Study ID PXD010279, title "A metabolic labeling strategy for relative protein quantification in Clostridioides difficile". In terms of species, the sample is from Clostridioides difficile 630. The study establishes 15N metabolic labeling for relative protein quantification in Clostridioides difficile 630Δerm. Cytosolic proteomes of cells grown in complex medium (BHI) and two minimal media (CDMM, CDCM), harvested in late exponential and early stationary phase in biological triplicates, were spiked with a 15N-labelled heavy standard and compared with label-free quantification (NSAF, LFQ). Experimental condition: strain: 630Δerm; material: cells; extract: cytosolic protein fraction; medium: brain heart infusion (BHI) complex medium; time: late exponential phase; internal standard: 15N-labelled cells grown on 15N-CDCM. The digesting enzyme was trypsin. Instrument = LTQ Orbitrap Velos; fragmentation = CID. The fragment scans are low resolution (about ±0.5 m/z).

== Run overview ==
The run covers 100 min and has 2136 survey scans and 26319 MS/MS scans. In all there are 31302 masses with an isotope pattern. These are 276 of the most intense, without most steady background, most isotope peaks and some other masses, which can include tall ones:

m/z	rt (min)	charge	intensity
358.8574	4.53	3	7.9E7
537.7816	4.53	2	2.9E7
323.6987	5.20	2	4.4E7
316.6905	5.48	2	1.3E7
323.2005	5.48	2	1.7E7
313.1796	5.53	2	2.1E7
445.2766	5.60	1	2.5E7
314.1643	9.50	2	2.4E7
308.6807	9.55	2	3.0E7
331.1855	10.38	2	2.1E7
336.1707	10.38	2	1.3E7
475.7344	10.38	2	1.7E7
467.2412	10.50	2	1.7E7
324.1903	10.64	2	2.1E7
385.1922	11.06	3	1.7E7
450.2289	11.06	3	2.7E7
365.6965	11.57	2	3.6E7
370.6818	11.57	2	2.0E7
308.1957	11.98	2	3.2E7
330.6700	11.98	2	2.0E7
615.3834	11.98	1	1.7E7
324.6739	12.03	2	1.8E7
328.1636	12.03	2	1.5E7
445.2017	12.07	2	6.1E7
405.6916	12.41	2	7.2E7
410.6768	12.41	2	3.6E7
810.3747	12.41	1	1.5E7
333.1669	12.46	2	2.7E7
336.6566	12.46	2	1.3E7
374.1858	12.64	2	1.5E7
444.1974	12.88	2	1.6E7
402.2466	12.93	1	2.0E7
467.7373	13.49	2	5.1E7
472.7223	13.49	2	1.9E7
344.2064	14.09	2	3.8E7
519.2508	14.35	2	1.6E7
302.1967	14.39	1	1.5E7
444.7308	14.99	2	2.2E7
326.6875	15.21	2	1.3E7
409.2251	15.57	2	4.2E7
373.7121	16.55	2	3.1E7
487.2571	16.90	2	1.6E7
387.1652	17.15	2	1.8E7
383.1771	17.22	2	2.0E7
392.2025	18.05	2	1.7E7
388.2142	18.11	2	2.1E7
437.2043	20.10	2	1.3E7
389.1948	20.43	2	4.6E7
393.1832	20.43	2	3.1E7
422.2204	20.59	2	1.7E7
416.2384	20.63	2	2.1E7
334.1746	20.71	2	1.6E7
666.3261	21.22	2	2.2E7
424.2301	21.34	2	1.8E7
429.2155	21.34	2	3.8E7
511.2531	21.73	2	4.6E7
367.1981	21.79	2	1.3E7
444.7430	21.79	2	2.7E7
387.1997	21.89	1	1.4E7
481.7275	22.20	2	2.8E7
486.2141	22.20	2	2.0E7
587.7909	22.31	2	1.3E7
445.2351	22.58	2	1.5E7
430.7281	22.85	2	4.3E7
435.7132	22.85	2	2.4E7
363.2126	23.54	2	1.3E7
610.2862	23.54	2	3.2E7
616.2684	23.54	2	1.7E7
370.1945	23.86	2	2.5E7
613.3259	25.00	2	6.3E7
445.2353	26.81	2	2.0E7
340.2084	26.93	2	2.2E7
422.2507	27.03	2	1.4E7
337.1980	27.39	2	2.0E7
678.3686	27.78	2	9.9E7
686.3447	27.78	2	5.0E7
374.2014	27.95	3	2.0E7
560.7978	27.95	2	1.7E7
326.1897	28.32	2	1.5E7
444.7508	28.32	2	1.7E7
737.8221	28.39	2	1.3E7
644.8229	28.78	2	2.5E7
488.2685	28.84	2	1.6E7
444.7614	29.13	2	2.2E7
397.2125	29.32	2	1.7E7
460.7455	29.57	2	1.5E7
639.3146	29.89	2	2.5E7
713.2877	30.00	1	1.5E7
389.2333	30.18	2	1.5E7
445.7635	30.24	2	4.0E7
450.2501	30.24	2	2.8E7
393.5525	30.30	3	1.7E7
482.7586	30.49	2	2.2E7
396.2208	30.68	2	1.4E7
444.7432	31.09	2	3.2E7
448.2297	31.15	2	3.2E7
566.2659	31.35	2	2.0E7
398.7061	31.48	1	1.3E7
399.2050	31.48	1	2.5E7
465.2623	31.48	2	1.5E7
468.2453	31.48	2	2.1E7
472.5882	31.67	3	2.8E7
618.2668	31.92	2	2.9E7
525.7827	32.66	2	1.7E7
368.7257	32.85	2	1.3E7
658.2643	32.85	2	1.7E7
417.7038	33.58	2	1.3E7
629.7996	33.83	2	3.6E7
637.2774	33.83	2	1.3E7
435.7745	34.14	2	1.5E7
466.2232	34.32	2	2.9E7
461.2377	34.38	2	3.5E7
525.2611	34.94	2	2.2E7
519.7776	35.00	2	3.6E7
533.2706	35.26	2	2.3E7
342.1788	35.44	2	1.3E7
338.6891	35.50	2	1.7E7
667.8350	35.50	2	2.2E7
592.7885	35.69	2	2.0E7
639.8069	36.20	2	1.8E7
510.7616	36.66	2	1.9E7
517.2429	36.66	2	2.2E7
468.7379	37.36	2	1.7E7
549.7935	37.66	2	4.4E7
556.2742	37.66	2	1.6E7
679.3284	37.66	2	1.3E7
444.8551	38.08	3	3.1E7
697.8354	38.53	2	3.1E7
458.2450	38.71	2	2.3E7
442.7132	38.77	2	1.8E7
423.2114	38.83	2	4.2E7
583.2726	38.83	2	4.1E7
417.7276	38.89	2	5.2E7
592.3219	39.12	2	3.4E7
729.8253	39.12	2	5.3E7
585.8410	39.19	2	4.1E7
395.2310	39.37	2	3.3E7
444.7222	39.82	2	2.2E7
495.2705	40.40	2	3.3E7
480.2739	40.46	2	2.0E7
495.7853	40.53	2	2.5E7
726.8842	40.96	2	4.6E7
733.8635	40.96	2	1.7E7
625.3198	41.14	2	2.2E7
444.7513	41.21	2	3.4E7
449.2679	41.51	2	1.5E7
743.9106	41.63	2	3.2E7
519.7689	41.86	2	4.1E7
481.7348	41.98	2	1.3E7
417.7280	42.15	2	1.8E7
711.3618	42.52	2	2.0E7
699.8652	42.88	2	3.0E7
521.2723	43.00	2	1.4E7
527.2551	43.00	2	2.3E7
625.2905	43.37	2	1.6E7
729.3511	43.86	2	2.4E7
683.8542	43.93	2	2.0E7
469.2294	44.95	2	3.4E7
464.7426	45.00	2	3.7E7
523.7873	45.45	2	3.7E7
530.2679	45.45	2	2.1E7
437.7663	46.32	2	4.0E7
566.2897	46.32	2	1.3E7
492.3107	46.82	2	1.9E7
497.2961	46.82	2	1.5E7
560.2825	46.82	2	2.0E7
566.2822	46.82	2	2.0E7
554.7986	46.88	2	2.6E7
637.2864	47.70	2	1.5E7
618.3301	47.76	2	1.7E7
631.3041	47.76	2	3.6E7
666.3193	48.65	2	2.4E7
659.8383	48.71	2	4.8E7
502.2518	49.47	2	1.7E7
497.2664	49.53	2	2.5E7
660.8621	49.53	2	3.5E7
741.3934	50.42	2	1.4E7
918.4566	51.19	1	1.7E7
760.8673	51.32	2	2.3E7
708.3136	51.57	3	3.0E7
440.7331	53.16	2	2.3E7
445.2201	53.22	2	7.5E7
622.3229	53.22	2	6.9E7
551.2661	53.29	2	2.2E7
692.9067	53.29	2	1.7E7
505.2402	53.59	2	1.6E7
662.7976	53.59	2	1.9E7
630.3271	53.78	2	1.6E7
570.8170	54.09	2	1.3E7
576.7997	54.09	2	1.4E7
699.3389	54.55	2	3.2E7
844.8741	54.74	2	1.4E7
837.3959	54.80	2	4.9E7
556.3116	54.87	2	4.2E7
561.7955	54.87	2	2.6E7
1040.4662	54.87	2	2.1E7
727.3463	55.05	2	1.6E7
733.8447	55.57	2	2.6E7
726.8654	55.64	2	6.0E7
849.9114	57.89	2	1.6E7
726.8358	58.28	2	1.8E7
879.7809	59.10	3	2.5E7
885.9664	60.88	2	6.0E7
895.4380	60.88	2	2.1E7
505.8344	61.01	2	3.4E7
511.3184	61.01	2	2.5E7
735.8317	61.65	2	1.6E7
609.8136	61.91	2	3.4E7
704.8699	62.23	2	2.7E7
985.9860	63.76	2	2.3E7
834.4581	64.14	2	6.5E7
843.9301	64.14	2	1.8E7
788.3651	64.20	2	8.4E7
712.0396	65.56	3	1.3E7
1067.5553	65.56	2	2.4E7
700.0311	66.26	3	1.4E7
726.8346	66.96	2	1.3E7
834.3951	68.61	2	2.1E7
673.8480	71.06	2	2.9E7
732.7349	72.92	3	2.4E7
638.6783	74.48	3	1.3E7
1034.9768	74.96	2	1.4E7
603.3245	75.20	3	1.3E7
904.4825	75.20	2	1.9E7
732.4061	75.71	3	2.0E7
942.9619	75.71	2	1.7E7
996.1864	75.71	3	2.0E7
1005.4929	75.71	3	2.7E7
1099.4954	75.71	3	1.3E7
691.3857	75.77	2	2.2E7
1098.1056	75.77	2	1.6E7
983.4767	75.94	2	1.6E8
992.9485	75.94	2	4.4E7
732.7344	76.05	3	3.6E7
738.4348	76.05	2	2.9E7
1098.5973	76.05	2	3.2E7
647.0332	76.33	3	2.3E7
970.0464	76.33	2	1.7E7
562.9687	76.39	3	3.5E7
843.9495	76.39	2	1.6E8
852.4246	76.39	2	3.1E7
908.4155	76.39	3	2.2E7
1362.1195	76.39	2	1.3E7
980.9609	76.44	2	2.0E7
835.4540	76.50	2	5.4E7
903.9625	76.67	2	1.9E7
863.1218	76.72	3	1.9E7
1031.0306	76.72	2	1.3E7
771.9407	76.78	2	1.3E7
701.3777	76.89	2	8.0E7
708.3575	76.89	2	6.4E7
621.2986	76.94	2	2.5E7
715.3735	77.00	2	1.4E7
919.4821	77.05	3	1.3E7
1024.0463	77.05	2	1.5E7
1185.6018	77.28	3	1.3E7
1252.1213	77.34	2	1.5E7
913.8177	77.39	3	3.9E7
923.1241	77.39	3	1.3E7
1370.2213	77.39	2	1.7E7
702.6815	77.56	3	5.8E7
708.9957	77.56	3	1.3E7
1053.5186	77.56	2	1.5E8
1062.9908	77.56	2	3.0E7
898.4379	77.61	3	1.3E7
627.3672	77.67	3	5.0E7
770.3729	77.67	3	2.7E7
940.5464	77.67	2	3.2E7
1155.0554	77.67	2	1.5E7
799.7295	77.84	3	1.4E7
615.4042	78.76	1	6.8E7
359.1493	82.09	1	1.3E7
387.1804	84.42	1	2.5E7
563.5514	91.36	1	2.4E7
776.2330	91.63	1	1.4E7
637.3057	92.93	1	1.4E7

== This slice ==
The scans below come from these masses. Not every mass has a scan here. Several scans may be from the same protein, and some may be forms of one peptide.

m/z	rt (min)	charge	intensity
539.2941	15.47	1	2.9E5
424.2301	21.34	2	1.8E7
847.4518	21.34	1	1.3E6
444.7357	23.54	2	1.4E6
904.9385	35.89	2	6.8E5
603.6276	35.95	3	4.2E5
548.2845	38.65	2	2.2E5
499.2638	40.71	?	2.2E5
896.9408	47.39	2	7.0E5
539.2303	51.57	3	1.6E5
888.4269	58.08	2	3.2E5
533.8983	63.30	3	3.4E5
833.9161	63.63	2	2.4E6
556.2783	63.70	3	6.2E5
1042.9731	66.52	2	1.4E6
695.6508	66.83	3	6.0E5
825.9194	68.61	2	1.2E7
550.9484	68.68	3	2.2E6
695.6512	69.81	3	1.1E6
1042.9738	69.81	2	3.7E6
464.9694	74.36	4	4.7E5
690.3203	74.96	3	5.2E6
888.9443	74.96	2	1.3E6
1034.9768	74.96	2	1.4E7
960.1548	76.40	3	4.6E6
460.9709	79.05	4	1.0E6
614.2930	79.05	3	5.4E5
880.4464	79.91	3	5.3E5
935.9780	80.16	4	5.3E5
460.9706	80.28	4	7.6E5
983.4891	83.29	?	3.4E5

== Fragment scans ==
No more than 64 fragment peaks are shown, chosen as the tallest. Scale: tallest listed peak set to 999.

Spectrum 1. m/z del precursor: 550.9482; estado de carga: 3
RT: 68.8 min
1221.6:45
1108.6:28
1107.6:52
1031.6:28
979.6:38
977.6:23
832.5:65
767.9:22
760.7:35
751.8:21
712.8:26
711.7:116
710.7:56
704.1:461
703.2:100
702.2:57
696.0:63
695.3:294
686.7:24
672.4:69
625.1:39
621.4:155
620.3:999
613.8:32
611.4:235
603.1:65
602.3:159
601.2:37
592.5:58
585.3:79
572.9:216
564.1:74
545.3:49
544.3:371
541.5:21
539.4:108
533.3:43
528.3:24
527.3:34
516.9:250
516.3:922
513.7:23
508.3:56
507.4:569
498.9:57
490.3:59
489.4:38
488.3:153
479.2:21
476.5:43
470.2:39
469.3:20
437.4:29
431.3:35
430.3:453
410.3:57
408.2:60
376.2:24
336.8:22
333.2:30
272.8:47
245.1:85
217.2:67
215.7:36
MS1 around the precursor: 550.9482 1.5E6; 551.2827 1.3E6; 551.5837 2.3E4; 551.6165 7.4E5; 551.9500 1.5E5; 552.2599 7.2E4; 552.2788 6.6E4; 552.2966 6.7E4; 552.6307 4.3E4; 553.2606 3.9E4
Peaks accounted for:
* 215.7 = y4++
* 217.2 = a2
* 245.1 = b2
* 272.8 = y5++
* 333.2 = y3
* 336.8 = y6++
* 408.2 = b3
* 410.3 = y7++
* 430.3 = y4
* 431.3 = y4 iso1
* 507.4 = b4 or y9-H2O++
* 516.3 = y9++
* 527.3 = y5-NH3
* 544.3 = y5
* 572.9 = y10++
* 602.3 = b10-H2O++ or b5-H2O
* 611.4 = b10++
* 620.3 = b5
* 621.4 = b5 iso1
* 672.4 = y6
* 695.3 = y12-H2O++ or y12-NH3++
* 704.1 = y12++
* 832.5 = b7
* 979.6 = b8
* 1031.6 = y9
* 1107.6 = b9
* 1108.6 = b9 iso1
* 1221.6 = b10
Sequence: MIYVIPDFQNPTGR
Estimated probability: 99%

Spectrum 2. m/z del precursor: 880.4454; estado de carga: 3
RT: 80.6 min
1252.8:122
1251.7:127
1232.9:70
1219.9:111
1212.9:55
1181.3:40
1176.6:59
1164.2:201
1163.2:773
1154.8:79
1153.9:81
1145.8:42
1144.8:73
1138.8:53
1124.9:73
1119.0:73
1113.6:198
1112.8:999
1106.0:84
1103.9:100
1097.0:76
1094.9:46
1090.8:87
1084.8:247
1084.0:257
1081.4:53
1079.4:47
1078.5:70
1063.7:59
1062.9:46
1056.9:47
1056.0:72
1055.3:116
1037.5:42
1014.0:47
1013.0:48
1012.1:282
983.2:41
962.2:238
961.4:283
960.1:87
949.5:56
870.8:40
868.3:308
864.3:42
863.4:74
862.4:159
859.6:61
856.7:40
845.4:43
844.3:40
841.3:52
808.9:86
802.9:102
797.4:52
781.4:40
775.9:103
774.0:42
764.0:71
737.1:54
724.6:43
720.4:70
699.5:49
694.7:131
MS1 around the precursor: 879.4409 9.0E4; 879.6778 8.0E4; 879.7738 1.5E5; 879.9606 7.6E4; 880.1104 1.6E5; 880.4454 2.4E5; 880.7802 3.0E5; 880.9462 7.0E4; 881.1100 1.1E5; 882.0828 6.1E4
Peaks accounted for:
* 694.7 = y12++
* 720.4 = y6
* 862.4 = b7
* 863.4 = b7 iso1
* 949.5 = y8
* 960.1 = b16++
* 1078.5 = y9
* 1079.4 = y9 iso1
* 1251.7 = b10
* 1252.8 = b10 iso1
Sequence: FMEIVNKFEIPVIEDNPYGDLR isolated at M+1
Estimated probability: 60%

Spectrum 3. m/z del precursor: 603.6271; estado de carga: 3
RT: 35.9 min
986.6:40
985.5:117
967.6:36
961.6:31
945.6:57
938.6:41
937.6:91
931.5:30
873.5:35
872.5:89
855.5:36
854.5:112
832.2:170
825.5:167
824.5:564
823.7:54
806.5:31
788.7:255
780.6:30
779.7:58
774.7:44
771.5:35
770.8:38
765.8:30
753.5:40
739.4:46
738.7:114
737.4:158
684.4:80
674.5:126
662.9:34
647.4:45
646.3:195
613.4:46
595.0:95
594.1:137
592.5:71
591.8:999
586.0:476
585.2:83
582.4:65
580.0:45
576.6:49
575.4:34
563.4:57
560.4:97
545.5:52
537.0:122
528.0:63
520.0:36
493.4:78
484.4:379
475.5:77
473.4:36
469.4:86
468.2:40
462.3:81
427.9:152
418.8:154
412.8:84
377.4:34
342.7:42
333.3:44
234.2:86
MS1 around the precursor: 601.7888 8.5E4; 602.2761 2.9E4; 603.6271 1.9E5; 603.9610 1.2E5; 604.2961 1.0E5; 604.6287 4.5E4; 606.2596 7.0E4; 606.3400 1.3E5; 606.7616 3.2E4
Peaks accounted for:
* 234.2 = y2
* 333.3 = y3
* 412.8 = y7++
* 427.9 = b9-H2O++
* 462.3 = y4
* 468.2 = b5-NH3
* 469.4 = y8++
* 484.4 = b10-H2O++
* 493.4 = b10++
* 520.0 = y9++
* 537.0 = b11++
* 563.4 = y10++
* 591.8 = b12-H2O++
* 613.4 = b6
* 662.9 = y12++
* 674.5 = b13++
* 684.4 = b7
* 737.4 = y6
* 771.5 = b8
* 788.7 = b15++
* 824.5 = y7
* 825.5 = y7 iso1
* 832.2 = b16++ or y16-H2O++
* 854.5 = b9-H2O
* 855.5 = b9-H2O iso1
* 872.5 = b9
* 873.5 = b9 iso1
* 937.6 = y8
* 938.6 = y8 iso1
* 967.6 = b10-H2O
* 985.5 = b10
* 986.6 = b10 iso1
Sequence: QGADLQASTISQM[+15.9949]EVSK
Estimated probability: 99%

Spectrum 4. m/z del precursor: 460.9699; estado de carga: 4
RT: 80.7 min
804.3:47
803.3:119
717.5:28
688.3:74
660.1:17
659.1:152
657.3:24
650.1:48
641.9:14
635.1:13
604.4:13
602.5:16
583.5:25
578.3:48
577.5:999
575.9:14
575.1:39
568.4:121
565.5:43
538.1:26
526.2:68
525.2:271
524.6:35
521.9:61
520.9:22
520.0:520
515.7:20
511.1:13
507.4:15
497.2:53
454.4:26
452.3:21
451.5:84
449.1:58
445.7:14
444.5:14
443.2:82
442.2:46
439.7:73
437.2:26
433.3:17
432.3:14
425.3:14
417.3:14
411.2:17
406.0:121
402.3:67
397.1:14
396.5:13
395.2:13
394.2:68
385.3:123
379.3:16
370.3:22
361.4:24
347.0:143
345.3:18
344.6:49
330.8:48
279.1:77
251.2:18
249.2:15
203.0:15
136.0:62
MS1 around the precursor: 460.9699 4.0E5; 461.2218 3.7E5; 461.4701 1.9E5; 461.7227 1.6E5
Peaks accounted for:
* 279.1 = b2
* 347.0 = y9+++
* 385.3 = y10+++
* 394.2 = b3
* 395.2 = b3 iso1
* 406.0 = y7++
* 497.2 = a4
* 520.0 = y9++
* 525.2 = b4
* 526.2 = b4 iso1
* 568.4 = y10-H2O++
* 577.5 = y10++
* 659.1 = y11++
* 688.3 = b5
* 803.3 = b6
* 804.3 = b6 iso1
Sequence: FMDMYDLDAHVDKIK
Estimated probability: 99%

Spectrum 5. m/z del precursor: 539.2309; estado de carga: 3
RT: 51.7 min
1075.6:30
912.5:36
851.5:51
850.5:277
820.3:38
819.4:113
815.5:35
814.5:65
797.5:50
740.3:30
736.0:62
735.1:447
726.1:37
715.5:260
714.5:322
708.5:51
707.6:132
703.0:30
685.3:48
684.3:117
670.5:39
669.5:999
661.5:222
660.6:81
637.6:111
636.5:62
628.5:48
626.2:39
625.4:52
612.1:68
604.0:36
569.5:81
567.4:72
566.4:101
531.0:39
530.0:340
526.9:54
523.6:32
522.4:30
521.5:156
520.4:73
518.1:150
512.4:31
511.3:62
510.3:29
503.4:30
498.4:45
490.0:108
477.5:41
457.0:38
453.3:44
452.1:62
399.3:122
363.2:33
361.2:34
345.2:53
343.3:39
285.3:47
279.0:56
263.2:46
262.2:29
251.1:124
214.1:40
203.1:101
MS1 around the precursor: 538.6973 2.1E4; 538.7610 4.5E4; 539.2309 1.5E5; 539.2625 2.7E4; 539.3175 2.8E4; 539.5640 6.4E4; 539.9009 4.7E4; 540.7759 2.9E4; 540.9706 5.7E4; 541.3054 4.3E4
Peaks accounted for:
* 251.1 = a2
* 262.2 = y2
* 279.0 = b2
* 361.2 = y3
* 399.3 = y7++
* 457.0 = y8++
* 498.4 = y4
* 569.5 = y5
* 628.5 = b10++
* 660.6 = y11-H2O++
* 669.5 = y11++
* 684.3 = y6
* 685.3 = y6 iso1
* 735.1 = y12++
* 797.5 = y7
* 819.4 = b6
* 820.3 = b6 iso1
* 912.5 = y8
* 1075.6 = y9
Sequence: FMDM[+15.9949]YDLDAHVDK
Estimated probability: 98%

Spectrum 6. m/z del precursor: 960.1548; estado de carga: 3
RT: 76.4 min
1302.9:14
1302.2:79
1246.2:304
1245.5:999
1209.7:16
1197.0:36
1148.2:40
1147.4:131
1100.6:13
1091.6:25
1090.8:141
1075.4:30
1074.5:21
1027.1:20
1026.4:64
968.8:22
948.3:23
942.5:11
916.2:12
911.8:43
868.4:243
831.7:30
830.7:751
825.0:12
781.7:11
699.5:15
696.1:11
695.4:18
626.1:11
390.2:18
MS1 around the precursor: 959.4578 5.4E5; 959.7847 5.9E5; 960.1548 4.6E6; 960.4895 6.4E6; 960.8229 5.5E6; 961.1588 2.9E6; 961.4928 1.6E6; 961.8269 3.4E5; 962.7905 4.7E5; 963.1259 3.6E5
Peaks accounted for:
* 390.2 = b3
* 830.7 = y22+++
* 868.4 = y23+++
* 911.8 = y16++
* 968.8 = y17++
* 1026.4 = y18++
* 1090.8 = y19++
* 1147.4 = y20++
* 1197.0 = y21++
* 1245.5 = y22++
Sequence: FEIPVIEDNPYGDLRFEGETLPSLK
Estimated probability: 90%

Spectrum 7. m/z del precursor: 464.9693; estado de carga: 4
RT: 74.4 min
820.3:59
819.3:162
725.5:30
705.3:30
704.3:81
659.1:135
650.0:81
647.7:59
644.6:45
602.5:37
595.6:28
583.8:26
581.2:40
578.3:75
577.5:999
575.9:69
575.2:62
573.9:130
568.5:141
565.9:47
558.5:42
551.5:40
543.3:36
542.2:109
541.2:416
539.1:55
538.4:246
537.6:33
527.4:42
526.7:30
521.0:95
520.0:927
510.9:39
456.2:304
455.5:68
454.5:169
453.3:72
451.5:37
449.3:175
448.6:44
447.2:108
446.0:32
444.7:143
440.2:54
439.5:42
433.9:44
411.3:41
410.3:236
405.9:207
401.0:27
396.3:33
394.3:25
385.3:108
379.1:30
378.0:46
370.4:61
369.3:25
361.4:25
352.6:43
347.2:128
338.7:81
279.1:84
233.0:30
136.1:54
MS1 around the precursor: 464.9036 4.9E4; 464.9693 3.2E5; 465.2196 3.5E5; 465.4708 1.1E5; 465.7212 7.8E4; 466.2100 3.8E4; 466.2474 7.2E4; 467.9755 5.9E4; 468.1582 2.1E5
Relative to scan 4, this peptide measures about 16.00 Da heavier. Recurring here: scan 4's b2, b3, y7++, y9++, y9+++, y10++, y10+++ and y11++. Moved by the same mass: scan 4's b4 to 541.2, b5 to 704.3, b6 to 819.3.
Peaks accounted for:
* 136.1 = Y immonium
* 279.1 = b2
* 347.2 = y9+++
* 385.3 = y10+++
* 394.3 = b3
* 405.9 = y7++
* 410.3 = b6++
* 454.5 = y8-H2O++
* 520.0 = y9++
* 541.2 = b4
* 542.2 = b4 iso1
* 568.5 = y10-H2O++
* 577.5 = y10++
* 602.5 = y5
* 650.0 = y11-H2O++
* 659.1 = y11++
* 704.3 = b5
* 705.3 = b5 iso1
* 819.3 = b6
* 820.3 = b6 iso1
Sequence: FMDM[+15.9949]YDLDAHVDKIK
Estimated probability: 80%
Alternatives: FM[+15.9949]DMYDLDAHVDKIK (confidence 15%)

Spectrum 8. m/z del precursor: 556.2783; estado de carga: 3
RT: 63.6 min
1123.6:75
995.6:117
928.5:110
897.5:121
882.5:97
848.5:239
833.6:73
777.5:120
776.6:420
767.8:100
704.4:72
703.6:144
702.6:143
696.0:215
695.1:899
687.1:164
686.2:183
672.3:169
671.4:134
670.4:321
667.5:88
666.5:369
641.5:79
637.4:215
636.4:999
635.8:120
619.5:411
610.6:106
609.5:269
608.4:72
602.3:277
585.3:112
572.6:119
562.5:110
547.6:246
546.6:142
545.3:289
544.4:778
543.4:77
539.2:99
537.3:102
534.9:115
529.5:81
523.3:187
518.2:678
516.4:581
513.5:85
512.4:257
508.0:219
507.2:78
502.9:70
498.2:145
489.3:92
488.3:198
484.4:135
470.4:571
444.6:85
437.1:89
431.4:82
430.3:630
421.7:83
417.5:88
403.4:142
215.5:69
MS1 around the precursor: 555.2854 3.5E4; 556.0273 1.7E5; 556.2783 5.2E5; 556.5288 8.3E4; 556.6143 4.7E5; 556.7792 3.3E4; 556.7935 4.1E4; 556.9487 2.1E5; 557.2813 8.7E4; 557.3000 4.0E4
Against scan 1, this peptide measures about 15.99 Da heavier. Shared peaks include that scan's y4, y5, y6 and y9++. Shifted by that mass, divided by the ion's charge: that scan's b5 to 636.4, b7 to 848.5, b8 to 995.6, b9 to 1123.6, b10++ to 619.5.
Peaks accounted for:
* 430.3 = y4
* 431.4 = y4 iso1
* 507.2 = y9-H2O++
* 516.4 = y9++
* 523.3 = b4
* 544.4 = y5
* 545.3 = y5 iso1
* 562.5 = b9++
* 608.4 = a5
* 619.5 = b10++
* 636.4 = b5
* 637.4 = b5 iso1
* 672.3 = y6
* 695.1 = y12-H2O++
* 848.5 = b7
* 995.6 = b8
* 1123.6 = b9
Sequence: M[+15.9949]IYVIPDFQNPTGR
Estimated probability: 99%

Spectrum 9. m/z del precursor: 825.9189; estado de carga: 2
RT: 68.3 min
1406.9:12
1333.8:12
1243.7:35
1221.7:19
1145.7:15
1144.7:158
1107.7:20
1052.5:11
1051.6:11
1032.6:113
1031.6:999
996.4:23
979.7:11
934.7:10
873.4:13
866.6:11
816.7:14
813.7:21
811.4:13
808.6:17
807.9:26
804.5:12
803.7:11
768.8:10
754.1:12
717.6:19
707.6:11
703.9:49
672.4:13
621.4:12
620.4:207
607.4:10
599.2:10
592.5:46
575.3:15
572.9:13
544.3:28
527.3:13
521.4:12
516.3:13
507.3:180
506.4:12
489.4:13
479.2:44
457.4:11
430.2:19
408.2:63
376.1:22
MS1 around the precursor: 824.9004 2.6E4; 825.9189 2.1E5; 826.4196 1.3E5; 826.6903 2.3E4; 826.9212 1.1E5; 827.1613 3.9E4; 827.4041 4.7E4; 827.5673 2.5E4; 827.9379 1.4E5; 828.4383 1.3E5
The same neutral mass as scan 1, at another charge and at about the same time. The peaks in common include that scan's b3, b5, y5, y9 and y12++.
Peaks accounted for:
* 408.2 = b3
* 479.2 = a4
* 507.3 = b4
* 544.3 = y5
* 592.5 = a5
* 620.4 = b5
* 621.4 = b5 iso1
* 703.9 = y12++
* 1031.6 = y9
* 1032.6 = y9 iso1
* 1144.7 = y10
* 1145.7 = y10 iso1
* 1243.7 = y11
Sequence: MIYVIPDFQNPTGR
Estimated probability: 99%

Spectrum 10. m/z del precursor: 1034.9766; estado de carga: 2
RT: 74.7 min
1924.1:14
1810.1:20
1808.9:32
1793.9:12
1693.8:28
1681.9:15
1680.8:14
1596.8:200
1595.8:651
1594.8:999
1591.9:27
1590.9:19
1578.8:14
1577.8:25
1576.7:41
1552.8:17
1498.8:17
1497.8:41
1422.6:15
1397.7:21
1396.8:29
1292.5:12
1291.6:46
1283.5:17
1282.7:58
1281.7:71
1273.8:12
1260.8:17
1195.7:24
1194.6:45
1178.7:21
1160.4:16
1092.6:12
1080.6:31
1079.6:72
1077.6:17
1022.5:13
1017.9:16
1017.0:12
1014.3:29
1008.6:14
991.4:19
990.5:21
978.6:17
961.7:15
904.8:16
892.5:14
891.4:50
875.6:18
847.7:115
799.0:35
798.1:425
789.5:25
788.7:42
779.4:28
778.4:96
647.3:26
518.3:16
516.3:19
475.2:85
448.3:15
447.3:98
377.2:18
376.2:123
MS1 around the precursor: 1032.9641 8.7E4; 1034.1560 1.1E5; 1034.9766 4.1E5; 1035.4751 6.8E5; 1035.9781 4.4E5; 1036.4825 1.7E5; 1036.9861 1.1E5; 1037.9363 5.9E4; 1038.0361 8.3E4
Peaks accounted for:
* 376.2 = b3
* 377.2 = b3 iso1
* 447.3 = a4
* 475.2 = b4
* 518.3 = y4
* 647.3 = y5
* 778.4 = y6
* 779.4 = y6 iso1
* 798.1 = y14++
* 847.7 = y15++ or a8
* 891.4 = y7
* 892.5 = y7 iso1
* 990.5 = b9
* 1079.6 = y9
* 1080.6 = y9 iso1
* 1178.7 = b11
* 1194.6 = y10
* 1195.7 = y10 iso1
* 1281.7 = y11
* 1282.7 = y11 iso1
* 1291.6 = b12
* 1292.5 = b12 iso1
* 1396.8 = y12
* 1397.7 = y12 iso1
* 1497.8 = y13
* 1498.8 = y13 iso1
* 1576.7 = y14-H2O
* 1594.8 = y14
* 1595.8 = y14 iso1
* 1693.8 = y15
* 1793.9 = b16
* 1808.9 = y16
Sequence: FIDVPTDSDGMIMEELEK
Estimated probability: 99%

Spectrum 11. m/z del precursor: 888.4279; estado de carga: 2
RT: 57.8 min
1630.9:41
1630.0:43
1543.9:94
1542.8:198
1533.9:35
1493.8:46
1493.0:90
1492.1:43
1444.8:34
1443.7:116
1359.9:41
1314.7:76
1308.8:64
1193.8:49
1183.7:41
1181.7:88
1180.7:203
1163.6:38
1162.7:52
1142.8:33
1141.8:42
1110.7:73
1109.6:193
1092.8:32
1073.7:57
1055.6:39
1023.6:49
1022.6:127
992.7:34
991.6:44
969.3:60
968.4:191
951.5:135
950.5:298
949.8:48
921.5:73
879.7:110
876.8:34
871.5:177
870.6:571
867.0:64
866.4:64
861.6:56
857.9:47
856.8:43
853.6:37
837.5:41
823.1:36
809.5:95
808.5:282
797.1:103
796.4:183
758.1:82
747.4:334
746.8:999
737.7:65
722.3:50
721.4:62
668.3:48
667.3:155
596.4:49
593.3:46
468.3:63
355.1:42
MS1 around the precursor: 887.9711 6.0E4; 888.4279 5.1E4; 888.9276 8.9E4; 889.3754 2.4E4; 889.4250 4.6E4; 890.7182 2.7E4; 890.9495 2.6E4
Peaks accounted for:
* 355.1 = b4
* 468.3 = b5
* 593.3 = y5
* 596.4 = b6
* 667.3 = b7
* 668.3 = b7 iso1
* 721.4 = y6
* 808.5 = y7
* 809.5 = y7 iso1
* 837.5 = b9-H2O
* 879.7 = parent-H2O++
* 921.5 = y8
* 950.5 = b10-H2O
* 968.4 = b10
* 969.3 = b10 iso1
* 1022.6 = y9
* 1023.6 = y9 iso1
* 1055.6 = b11
* 1109.6 = y10
* 1110.7 = y10 iso1
* 1162.7 = y11-H2O
* 1180.7 = y11
* 1181.7 = y11 iso1
* 1183.7 = b12
* 1308.8 = y12
* 1314.7 = b13
* 1443.7 = b14
* 1444.8 = b14 iso1
* 1542.8 = b15
* 1543.9 = b15 iso1
Sequence: [-17.0265]-QGADLQASTISQMEVSK
Estimated probability: 99%

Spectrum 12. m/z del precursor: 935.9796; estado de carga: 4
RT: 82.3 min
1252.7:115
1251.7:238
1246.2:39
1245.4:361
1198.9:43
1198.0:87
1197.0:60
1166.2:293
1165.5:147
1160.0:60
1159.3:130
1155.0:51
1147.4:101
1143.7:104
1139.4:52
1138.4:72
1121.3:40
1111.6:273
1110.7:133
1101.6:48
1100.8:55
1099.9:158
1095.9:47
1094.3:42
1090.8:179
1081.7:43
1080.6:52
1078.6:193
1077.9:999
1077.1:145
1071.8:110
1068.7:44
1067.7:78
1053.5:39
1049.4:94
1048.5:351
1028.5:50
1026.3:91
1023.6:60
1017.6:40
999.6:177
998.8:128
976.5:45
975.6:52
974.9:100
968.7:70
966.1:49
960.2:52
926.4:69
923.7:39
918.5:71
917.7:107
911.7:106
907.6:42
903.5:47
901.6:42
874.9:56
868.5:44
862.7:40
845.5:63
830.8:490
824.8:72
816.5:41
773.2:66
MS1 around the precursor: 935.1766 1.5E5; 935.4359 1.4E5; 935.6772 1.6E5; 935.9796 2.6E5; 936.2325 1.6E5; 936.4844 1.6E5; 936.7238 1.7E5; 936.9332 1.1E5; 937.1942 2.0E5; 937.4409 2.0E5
Peaks accounted for:
* 830.8 = y22+++
* 911.7 = y16++
* 999.6 = b17-H2O++
* 1026.3 = y18++
* 1090.8 = y19++
* 1099.9 = b28+++
* 1147.4 = y20++
* 1245.4 = y22++
* 1251.7 = b10
* 1252.7 = b10 iso1
Sequence: FMEIVNKFEIPVIEDNPYGDLRFEGETLPSLK isolated at M+1
Estimated probability: 95%

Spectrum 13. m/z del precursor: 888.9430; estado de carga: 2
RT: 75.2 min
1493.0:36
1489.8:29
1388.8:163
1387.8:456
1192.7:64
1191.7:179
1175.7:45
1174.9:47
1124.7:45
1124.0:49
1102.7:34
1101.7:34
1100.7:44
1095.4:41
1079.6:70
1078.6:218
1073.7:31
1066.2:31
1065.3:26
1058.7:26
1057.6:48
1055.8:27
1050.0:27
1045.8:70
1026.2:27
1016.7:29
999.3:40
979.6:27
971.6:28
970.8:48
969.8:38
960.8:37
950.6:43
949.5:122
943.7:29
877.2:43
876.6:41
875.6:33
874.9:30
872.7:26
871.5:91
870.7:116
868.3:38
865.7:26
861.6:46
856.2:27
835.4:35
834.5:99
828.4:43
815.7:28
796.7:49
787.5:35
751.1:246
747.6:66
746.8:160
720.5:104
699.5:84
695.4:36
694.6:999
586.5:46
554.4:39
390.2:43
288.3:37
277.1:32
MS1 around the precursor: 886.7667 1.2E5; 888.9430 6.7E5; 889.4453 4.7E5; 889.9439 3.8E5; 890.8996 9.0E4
Peaks accounted for:
* 277.1 = b2
* 288.3 = y2
* 390.2 = b3
* 586.5 = b5
* 694.6 = y12++
* 699.5 = b6
* 720.5 = y6
* 751.1 = y13++
* 815.7 = y14++
* 834.5 = y7
* 835.4 = y7 iso1
* 943.7 = b8
* 949.5 = y8
* 950.6 = y8 iso1
* 1057.6 = b9
* 1058.7 = b9 iso1
* 1078.6 = y9
* 1079.6 = y9 iso1
* 1191.7 = y10
* 1192.7 = y10 iso1
* 1387.8 = y12
* 1388.8 = y12 iso1
* 1489.8 = b13
Sequence: FEIPVIEDNPYGDLR
Estimated probability: 99%

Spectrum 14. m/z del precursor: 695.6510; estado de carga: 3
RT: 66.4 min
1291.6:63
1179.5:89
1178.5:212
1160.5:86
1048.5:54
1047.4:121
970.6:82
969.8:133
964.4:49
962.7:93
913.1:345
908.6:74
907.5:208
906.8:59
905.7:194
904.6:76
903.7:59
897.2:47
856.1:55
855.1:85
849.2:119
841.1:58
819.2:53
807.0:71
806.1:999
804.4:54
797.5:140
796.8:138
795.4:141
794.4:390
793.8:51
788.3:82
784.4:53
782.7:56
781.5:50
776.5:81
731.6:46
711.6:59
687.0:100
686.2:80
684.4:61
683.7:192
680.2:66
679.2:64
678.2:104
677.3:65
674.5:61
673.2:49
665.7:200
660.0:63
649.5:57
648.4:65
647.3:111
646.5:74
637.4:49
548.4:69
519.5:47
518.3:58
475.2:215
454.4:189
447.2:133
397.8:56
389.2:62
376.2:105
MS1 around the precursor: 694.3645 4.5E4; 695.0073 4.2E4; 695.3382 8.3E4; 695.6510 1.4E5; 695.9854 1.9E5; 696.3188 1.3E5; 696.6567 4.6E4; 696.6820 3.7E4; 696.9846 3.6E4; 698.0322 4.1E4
Relative to scan 10, this peptide measures about 15.99 Da heavier. Recurring here: that scan's b3, b4, b11, b12, y4 and y5. Moved by the same mass, divided by the ion's charge: that scan's y6 to 794.4, y7 to 907.5, y14++ to 806.1.
Peaks accounted for:
* 376.2 = b3
* 389.2 = y3
* 397.8 = y6++
* 447.2 = a4
* 454.4 = y7++
* 475.2 = b4
* 518.3 = y4
* 548.4 = y9++
* 637.4 = b12-H2O++
* 647.3 = y5
* 784.4 = b14++
* 788.3 = b7
* 794.4 = y6
* 795.4 = y6 iso1
* 806.1 = y14++
* 849.2 = b15++
* 905.7 = b16++
* 907.5 = y7
* 908.6 = y7 iso1
* 913.1 = y16++
* 969.8 = y17++ or b17++
* 1047.4 = b10
* 1048.5 = b10 iso1
* 1160.5 = b11-H2O
* 1178.5 = b11
* 1179.5 = b11 iso1
* 1291.6 = b12
Sequence: FIDVPTDSDGMIM[+15.9949]EELEK
Estimated probability: 99%

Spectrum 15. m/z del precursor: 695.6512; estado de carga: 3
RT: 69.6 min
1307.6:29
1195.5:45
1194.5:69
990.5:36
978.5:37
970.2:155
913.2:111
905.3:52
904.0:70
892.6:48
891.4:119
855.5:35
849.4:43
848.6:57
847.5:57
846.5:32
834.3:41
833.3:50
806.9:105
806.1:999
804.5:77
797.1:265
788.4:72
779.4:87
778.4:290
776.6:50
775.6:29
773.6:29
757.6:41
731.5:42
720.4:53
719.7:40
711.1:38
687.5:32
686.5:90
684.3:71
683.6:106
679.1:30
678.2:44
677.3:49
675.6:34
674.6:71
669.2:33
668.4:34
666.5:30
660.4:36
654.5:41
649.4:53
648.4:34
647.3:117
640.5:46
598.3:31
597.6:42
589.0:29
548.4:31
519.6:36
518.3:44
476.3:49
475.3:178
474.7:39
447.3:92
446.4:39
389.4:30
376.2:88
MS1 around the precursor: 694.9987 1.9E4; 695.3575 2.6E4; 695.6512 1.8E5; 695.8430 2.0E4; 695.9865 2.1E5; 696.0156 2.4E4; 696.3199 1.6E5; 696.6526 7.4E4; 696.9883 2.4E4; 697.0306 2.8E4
The same precursor as scan 14, but 3 min later. A modification may sit on another residue here, which would move the fragments between the two sites. Shared peaks include scan 14's b3, b4, b7, y4, y5, y9++, y14++ and y16++.
Peaks accounted for:
* 376.2 = b3
* 447.3 = a4
* 475.3 = b4
* 476.3 = b4 iso1
* 518.3 = y4
* 548.4 = y9++
* 647.3 = y5
* 648.4 = y5 iso1
* 649.4 = y11++
* 778.4 = y6
* 779.4 = y6 iso1
* 788.4 = b7
* 797.1 = y14-H2O++
* 806.1 = y14++
* 855.5 = y15++
* 891.4 = y7
* 892.6 = y7 iso1
* 913.2 = y16++
* 970.2 = b17++
* 990.5 = b9
* 1194.5 = b11
* 1195.5 = b11 iso1
* 1307.6 = b12
Sequence: FIDVPTDSDGM[+15.9949]IMEELEK
Estimated probability: 99%

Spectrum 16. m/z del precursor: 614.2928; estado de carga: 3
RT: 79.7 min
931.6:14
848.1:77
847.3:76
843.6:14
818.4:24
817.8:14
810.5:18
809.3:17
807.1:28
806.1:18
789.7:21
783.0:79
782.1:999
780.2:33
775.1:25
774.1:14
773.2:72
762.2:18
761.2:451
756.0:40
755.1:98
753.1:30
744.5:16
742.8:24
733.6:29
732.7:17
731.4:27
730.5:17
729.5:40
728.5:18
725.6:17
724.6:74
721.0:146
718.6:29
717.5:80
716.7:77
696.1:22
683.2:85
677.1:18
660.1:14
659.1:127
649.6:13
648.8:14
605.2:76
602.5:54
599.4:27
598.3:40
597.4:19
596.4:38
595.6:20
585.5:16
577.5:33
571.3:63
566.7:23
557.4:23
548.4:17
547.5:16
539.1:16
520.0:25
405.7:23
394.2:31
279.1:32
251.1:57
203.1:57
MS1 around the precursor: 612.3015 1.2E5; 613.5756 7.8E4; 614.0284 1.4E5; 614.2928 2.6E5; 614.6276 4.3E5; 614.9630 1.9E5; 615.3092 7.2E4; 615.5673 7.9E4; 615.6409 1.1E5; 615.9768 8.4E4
Same neutral mass as scan 4, at another charge. Shared peaks include scan 4's b2, b3, y7++, y9++, y10++ and y11++.
Peaks accounted for:
* 251.1 = a2
* 279.1 = b2
* 394.2 = b3
* 405.7 = y7++
* 520.0 = y9++
* 577.5 = y10++
* 602.5 = y5
* 659.1 = y11++
* 724.6 = y12++
* 782.1 = y13++
Sequence: FMDMYDLDAHVDKIK
Estimated probability: 99%

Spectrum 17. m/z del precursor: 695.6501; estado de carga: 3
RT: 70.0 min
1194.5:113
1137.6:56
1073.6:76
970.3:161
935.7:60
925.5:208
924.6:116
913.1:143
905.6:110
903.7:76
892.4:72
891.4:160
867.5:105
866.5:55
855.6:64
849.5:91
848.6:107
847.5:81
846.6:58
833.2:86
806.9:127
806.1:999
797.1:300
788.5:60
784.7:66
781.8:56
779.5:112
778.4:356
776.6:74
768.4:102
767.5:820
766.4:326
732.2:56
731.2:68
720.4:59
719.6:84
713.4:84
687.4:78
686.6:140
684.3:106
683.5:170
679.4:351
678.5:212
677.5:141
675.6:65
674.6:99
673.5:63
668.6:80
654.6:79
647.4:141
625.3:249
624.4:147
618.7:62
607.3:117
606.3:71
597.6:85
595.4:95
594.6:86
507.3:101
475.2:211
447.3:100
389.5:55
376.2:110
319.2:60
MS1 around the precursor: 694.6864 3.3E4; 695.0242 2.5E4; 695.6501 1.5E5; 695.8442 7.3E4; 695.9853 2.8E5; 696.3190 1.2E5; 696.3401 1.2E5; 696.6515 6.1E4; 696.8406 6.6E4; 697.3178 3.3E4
Same precursor as scan 14, but 4 min later. A modification may sit on another residue here, which would move the fragments between the two sites. The peaks in common include that scan's b3, b4, b7, b16++, y5, y14++ and y16++.
Peaks accounted for:
* 376.2 = b3
* 447.3 = a4
* 475.2 = b4
* 647.4 = y5
* 654.6 = b12++
* 778.4 = y6
* 779.5 = y6 iso1
* 788.5 = b7
* 797.1 = y14-H2O++
* 806.1 = y14++
* 846.6 = y15-H2O++
* 847.5 = a8
* 855.6 = y15++
* 891.4 = y7
* 892.4 = y7 iso1
* 905.6 = b16++
* 913.1 = y16++
* 970.3 = b17++
* 1194.5 = b11
Sequence: FIDVPTDSDGM[+15.9949]IMEELEK
Estimated probability: 99%

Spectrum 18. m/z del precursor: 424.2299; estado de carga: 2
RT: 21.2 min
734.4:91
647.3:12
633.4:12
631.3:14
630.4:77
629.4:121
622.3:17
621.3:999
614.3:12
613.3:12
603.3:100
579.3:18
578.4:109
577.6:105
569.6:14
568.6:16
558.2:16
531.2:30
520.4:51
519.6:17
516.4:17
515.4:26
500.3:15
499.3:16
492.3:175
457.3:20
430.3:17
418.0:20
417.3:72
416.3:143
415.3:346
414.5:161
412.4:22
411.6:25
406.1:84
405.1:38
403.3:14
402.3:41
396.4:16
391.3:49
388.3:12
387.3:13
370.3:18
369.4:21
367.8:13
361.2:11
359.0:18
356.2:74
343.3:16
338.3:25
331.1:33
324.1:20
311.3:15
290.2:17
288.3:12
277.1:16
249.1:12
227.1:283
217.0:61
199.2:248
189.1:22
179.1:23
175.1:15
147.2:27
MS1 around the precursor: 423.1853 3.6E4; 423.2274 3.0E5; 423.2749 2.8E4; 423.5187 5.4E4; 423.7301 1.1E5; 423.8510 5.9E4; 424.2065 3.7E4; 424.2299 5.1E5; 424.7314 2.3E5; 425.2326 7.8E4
Peaks accounted for:
* 199.2 = a2
* 227.1 = b2
* 338.3 = b3-H2O
* 356.2 = b3
* 391.3 = y3
* 415.3 = parent-H2O++
* 457.3 = b4
* 492.3 = y4
* 603.3 = y5-H2O
* 621.3 = y5
* 622.3 = y5 iso1
* 734.4 = y6
Sequence: ILETTDR
Estimated probability: 99%

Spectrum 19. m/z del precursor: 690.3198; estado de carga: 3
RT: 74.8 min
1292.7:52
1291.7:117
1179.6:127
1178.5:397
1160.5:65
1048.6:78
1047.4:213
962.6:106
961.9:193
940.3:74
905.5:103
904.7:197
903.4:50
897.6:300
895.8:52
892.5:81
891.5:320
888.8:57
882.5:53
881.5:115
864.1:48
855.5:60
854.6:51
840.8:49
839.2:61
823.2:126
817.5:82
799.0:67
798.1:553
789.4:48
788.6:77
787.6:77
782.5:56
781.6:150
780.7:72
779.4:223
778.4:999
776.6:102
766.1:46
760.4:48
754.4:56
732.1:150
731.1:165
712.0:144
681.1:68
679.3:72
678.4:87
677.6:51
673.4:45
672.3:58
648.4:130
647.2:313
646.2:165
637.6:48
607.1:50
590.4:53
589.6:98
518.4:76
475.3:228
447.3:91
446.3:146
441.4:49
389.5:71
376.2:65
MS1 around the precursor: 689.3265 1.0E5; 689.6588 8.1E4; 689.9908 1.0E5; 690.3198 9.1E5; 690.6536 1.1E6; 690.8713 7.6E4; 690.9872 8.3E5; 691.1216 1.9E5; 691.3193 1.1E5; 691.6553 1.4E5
The same neutral mass as scan 10, at another charge and at about the same time. Shared peaks include scan 10's b4, b11, b12, y4, y5, y6, y7 and y14++.
Peaks accounted for:
* 376.2 = b3
* 446.3 = y7++
* 475.3 = b4
* 518.4 = y4
* 646.2 = b12++
* 647.2 = y5
* 648.4 = y5 iso1
* 712.0 = b13++
* 776.6 = b14++
* 778.4 = y6
* 779.4 = y6 iso1
* 798.1 = y14++
* 840.8 = b15++
* 891.5 = y7
* 892.5 = y7 iso1
* 897.6 = b16++
* 904.7 = y16++
* 961.9 = b17++ or y17++
* 1047.4 = b10
* 1048.6 = b10 iso1
* 1160.5 = b11-H2O
* 1178.5 = b11
* 1179.6 = b11 iso1
* 1291.7 = b12
* 1292.7 = b12 iso1
Sequence: FIDVPTDSDGMIMEELEK
Estimated probability: 98%

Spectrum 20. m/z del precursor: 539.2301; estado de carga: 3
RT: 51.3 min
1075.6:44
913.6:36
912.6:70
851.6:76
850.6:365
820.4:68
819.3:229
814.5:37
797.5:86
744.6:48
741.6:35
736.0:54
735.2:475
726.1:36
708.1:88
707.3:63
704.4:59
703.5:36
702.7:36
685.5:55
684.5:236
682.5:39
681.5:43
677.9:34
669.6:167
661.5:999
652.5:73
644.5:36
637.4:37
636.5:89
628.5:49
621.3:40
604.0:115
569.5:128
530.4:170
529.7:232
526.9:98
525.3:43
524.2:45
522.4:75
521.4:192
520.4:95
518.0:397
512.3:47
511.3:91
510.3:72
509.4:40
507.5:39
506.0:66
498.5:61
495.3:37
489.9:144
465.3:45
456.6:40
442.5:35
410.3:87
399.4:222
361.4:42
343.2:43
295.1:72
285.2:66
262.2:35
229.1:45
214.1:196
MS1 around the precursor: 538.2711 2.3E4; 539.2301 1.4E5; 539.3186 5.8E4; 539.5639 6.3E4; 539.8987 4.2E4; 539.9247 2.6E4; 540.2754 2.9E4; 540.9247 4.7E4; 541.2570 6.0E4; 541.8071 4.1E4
Same precursor as scan 5 and at about the same time. A modification may sit on another residue here, which would move the fragments between the two sites. Recurring here: scan 5's y3, y4, y5, y6, y7, y7++, y8 and y9.
Peaks accounted for:
* 262.2 = y2
* 285.2 = y5++
* 295.1 = b2
* 361.4 = y3
* 399.4 = y7++
* 410.3 = b3
* 498.5 = y4
* 569.5 = y5
* 604.0 = y10++
* 628.5 = b10++
* 661.5 = y11++
* 677.9 = b11++
* 684.5 = y6
* 685.5 = y6 iso1
* 704.4 = b5
* 735.2 = y12++ or b12++
* 797.5 = y7
* 819.3 = b6
* 820.4 = b6 iso1
* 912.6 = y8
* 913.6 = y8 iso1
* 1075.6 = y9
Sequence: FM[+15.9949]DMYDLDAHVDK
Estimated probability: 98%

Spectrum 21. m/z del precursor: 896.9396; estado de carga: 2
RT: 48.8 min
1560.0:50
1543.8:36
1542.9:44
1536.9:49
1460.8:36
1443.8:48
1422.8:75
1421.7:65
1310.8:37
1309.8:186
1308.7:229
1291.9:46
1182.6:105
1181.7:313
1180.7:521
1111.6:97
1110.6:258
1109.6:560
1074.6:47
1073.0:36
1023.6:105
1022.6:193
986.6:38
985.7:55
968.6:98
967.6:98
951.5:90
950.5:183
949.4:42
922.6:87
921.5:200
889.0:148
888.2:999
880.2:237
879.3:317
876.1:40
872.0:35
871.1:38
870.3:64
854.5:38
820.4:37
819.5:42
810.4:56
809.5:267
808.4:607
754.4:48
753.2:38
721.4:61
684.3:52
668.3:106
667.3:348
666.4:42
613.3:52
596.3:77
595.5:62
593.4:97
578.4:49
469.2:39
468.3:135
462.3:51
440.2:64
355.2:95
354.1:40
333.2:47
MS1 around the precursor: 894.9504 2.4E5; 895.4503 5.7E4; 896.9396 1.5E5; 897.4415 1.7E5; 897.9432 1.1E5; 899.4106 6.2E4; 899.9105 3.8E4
Relative to scan 3, the neutral mass is about 15.99 Da lighter. The peaks in common include scan 3's b6, b7, b10, y3 and y4. Moved by the same mass: scan 3's y6 to 721.4, y7 to 808.4, y8 to 921.5.
Peaks accounted for:
* 333.2 = y3
* 354.1 = b4-H2O
* 355.2 = b4-NH3
* 462.3 = y4
* 468.3 = b5-NH3
* 469.2 = b5-NH3 iso1
* 593.4 = y5
* 596.3 = b6-NH3
* 613.3 = b6
* 666.4 = b7-H2O
* 667.3 = b7-NH3
* 668.3 = b7-NH3 iso1
* 684.3 = b7
* 721.4 = y6
* 754.4 = b8-NH3
* 808.4 = y7
* 809.5 = y7 iso1
* 854.5 = b9-H2O
* 888.2 = parent-H2O++
* 921.5 = y8
* 922.6 = y8 iso1
* 967.6 = b10-H2O
* 985.7 = b10
* 986.6 = b10 iso1
* 1022.6 = y9
* 1023.6 = y9 iso1
* 1109.6 = y10
* 1110.6 = y10 iso1
* 1180.7 = y11
* 1181.7 = y11 iso1
* 1308.7 = y12
* 1309.8 = y12 iso1
* 1421.7 = y13
* 1443.8 = b14-NH3
* 1460.8 = b14
* 1536.9 = y14
* 1542.9 = b15-NH3
* 1543.8 = b15-NH3 iso1
Sequence: QGADLQASTISQMEVSK
Estimated probability: 99%

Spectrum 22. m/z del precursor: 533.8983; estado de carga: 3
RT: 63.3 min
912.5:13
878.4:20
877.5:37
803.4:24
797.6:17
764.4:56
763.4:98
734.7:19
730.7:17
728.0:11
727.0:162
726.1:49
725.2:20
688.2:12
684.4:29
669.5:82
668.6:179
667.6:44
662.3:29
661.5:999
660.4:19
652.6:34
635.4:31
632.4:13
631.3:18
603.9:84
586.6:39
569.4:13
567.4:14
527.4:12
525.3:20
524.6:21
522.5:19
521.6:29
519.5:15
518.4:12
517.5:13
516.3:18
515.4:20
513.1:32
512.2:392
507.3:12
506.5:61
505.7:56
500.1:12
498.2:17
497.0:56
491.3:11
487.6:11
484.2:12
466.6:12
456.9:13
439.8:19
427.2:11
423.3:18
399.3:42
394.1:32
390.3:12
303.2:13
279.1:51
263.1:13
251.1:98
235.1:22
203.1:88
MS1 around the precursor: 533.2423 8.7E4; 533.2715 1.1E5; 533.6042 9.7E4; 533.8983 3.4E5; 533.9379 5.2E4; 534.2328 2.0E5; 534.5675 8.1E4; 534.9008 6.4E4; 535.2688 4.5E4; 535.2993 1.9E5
Compared with scan 20, this peptide measures about 16.00 Da lighter. Recurring here: scan 20's y6, y7++, y10++ and y11++. Shifted by that mass: that scan's b2 to 279.1, b3 to 394.1, b6 to 803.4.
Peaks accounted for:
* 251.1 = a2
* 279.1 = b2
* 394.1 = b3
* 399.3 = y7++
* 603.9 = y10++
* 661.5 = y11++
* 684.4 = y6
* 727.0 = y12++
* 803.4 = b6
Sequence: FMDMYDLDAHVDK
Estimated probability: 99%

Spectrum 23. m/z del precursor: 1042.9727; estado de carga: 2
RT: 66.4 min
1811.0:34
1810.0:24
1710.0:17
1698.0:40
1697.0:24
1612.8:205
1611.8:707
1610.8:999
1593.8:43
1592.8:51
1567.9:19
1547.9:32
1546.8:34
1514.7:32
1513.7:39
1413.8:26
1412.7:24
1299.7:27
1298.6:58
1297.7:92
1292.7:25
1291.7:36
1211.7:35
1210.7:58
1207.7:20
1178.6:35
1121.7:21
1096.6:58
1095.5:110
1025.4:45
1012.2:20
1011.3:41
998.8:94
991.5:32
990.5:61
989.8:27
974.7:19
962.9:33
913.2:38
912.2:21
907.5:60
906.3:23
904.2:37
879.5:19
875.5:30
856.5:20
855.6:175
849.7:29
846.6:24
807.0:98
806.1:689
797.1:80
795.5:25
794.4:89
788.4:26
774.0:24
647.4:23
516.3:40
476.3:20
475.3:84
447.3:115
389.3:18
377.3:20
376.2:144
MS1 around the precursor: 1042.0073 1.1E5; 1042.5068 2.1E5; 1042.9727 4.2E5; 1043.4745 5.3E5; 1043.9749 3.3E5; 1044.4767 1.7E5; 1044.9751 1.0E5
Same neutral mass as scan 14, at another charge and at about the same time. The peaks in common include that scan's b11, b12, y3, y5, y6, y7, y14++ and y16++.
Peaks accounted for:
* 376.2 = b3
* 377.3 = b3 iso1
* 389.3 = y3
* 447.3 = a4
* 475.3 = b4
* 476.3 = b4 iso1
* 647.4 = y5
* 788.4 = b7
* 794.4 = y6
* 795.5 = y6 iso1
* 797.1 = y14-H2O++
* 806.1 = y14++
* 855.6 = y15++
* 875.5 = b8
* 907.5 = y7
* 913.2 = y16++
* 990.5 = b9
* 991.5 = b9 iso1
* 1095.5 = y9
* 1096.6 = y9 iso1
* 1178.6 = b11
* 1210.7 = y10
* 1211.7 = y10 iso1
* 1291.7 = b12
* 1292.7 = b12 iso1
* 1297.7 = y11
* 1298.6 = y11 iso1
* 1412.7 = y12
* 1413.8 = y12 iso1
* 1513.7 = y13
* 1514.7 = y13 iso1
* 1592.8 = y14-H2O
* 1593.8 = y14-H2O iso1
* 1610.8 = y14
* 1611.8 = y14 iso1
Sequence: FIDVPTDSDGMIM[+15.9949]EELEK
Estimated probability: 99%

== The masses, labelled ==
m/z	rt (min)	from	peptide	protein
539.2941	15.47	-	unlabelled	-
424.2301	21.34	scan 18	ILETTDR	Aminotransferase (Q181R8)
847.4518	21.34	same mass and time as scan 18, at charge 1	ILETTDR	Aminotransferase (Q181R8)
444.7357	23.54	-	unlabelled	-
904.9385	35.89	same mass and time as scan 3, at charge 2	QGADLQASTISQM[+15.9949]EVSK	Aminotransferase (Q181R8)
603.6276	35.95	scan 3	QGADLQASTISQM[+15.9949]EVSK	Aminotransferase (Q181R8)
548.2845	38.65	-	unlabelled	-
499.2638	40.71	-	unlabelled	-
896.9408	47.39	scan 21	QGADLQASTISQMEVSK	Aminotransferase (Q181R8)
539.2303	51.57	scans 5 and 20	FM[+15.9949]DMYDLDAHVDK	Aminotransferase (Q181R8)
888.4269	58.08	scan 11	[-17.0265]-QGADLQASTISQMEVSK	Aminotransferase (Q181R8)
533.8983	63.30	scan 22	FMDMYDLDAHVDK	Aminotransferase (Q181R8)
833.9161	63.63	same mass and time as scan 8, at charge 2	M[+15.9949]IYVIPDFQNPTGR	Aminotransferase (Q181R8)
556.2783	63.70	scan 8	M[+15.9949]IYVIPDFQNPTGR	Aminotransferase (Q181R8)
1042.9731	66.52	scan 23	FIDVPTDSDGMIM[+15.9949]EELEK	Aminotransferase (Q181R8)
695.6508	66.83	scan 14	FIDVPTDSDGMIM[+15.9949]EELEK	Aminotransferase (Q181R8)
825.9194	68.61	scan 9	MIYVIPDFQNPTGR	Aminotransferase (Q181R8)
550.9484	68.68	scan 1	MIYVIPDFQNPTGR	Aminotransferase (Q181R8)
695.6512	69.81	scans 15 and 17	FIDVPTDSDGM[+15.9949]IMEELEK	Aminotransferase (Q181R8)
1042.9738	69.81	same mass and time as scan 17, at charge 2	FIDVPTDSDGM[+15.9949]IMEELEK	Aminotransferase (Q181R8)
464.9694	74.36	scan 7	FMDM[+15.9949]YDLDAHVDKIK (site uncertain)	Aminotransferase (Q181R8)
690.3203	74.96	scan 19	FIDVPTDSDGMIMEELEK	Aminotransferase (Q181R8)
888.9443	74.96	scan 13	FEIPVIEDNPYGDLR	Aminotransferase (Q181R8)
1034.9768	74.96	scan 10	FIDVPTDSDGMIMEELEK	Aminotransferase (Q181R8)
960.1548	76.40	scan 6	FEIPVIEDNPYGDLRFEGETLPSLK	Aminotransferase (Q181R8)
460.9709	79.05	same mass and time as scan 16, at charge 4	FMDMYDLDAHVDKIK	Aminotransferase (Q181R8)
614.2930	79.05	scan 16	FMDMYDLDAHVDKIK	Aminotransferase (Q181R8)
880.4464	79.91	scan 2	FMEIVNKFEIPVIEDNPYGDLR isolated at M+1 (uncertain)	Aminotransferase (Q181R8), if the peptide is right
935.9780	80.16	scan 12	FMEIVNKFEIPVIEDNPYGDLRFEGETLPSLK isolated at M+1	Aminotransferase (Q181R8)
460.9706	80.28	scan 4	FMDMYDLDAHVDKIK	Aminotransferase (Q181R8)
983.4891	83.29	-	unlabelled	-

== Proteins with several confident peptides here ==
- Scans 1, 3, 4, 5, 6, 7, 8, 9, 10, 11, 12, 13, 14, 15, 16, 17, 18, 19, 20, 21, 22 and 23: 9 peptides of Aminotransferase (CD630_36640, Q181R8). These scans cover residues 140-164, 167-180, 190-221 and 263-294 of its 398 residues. Scan 2 may belong here too.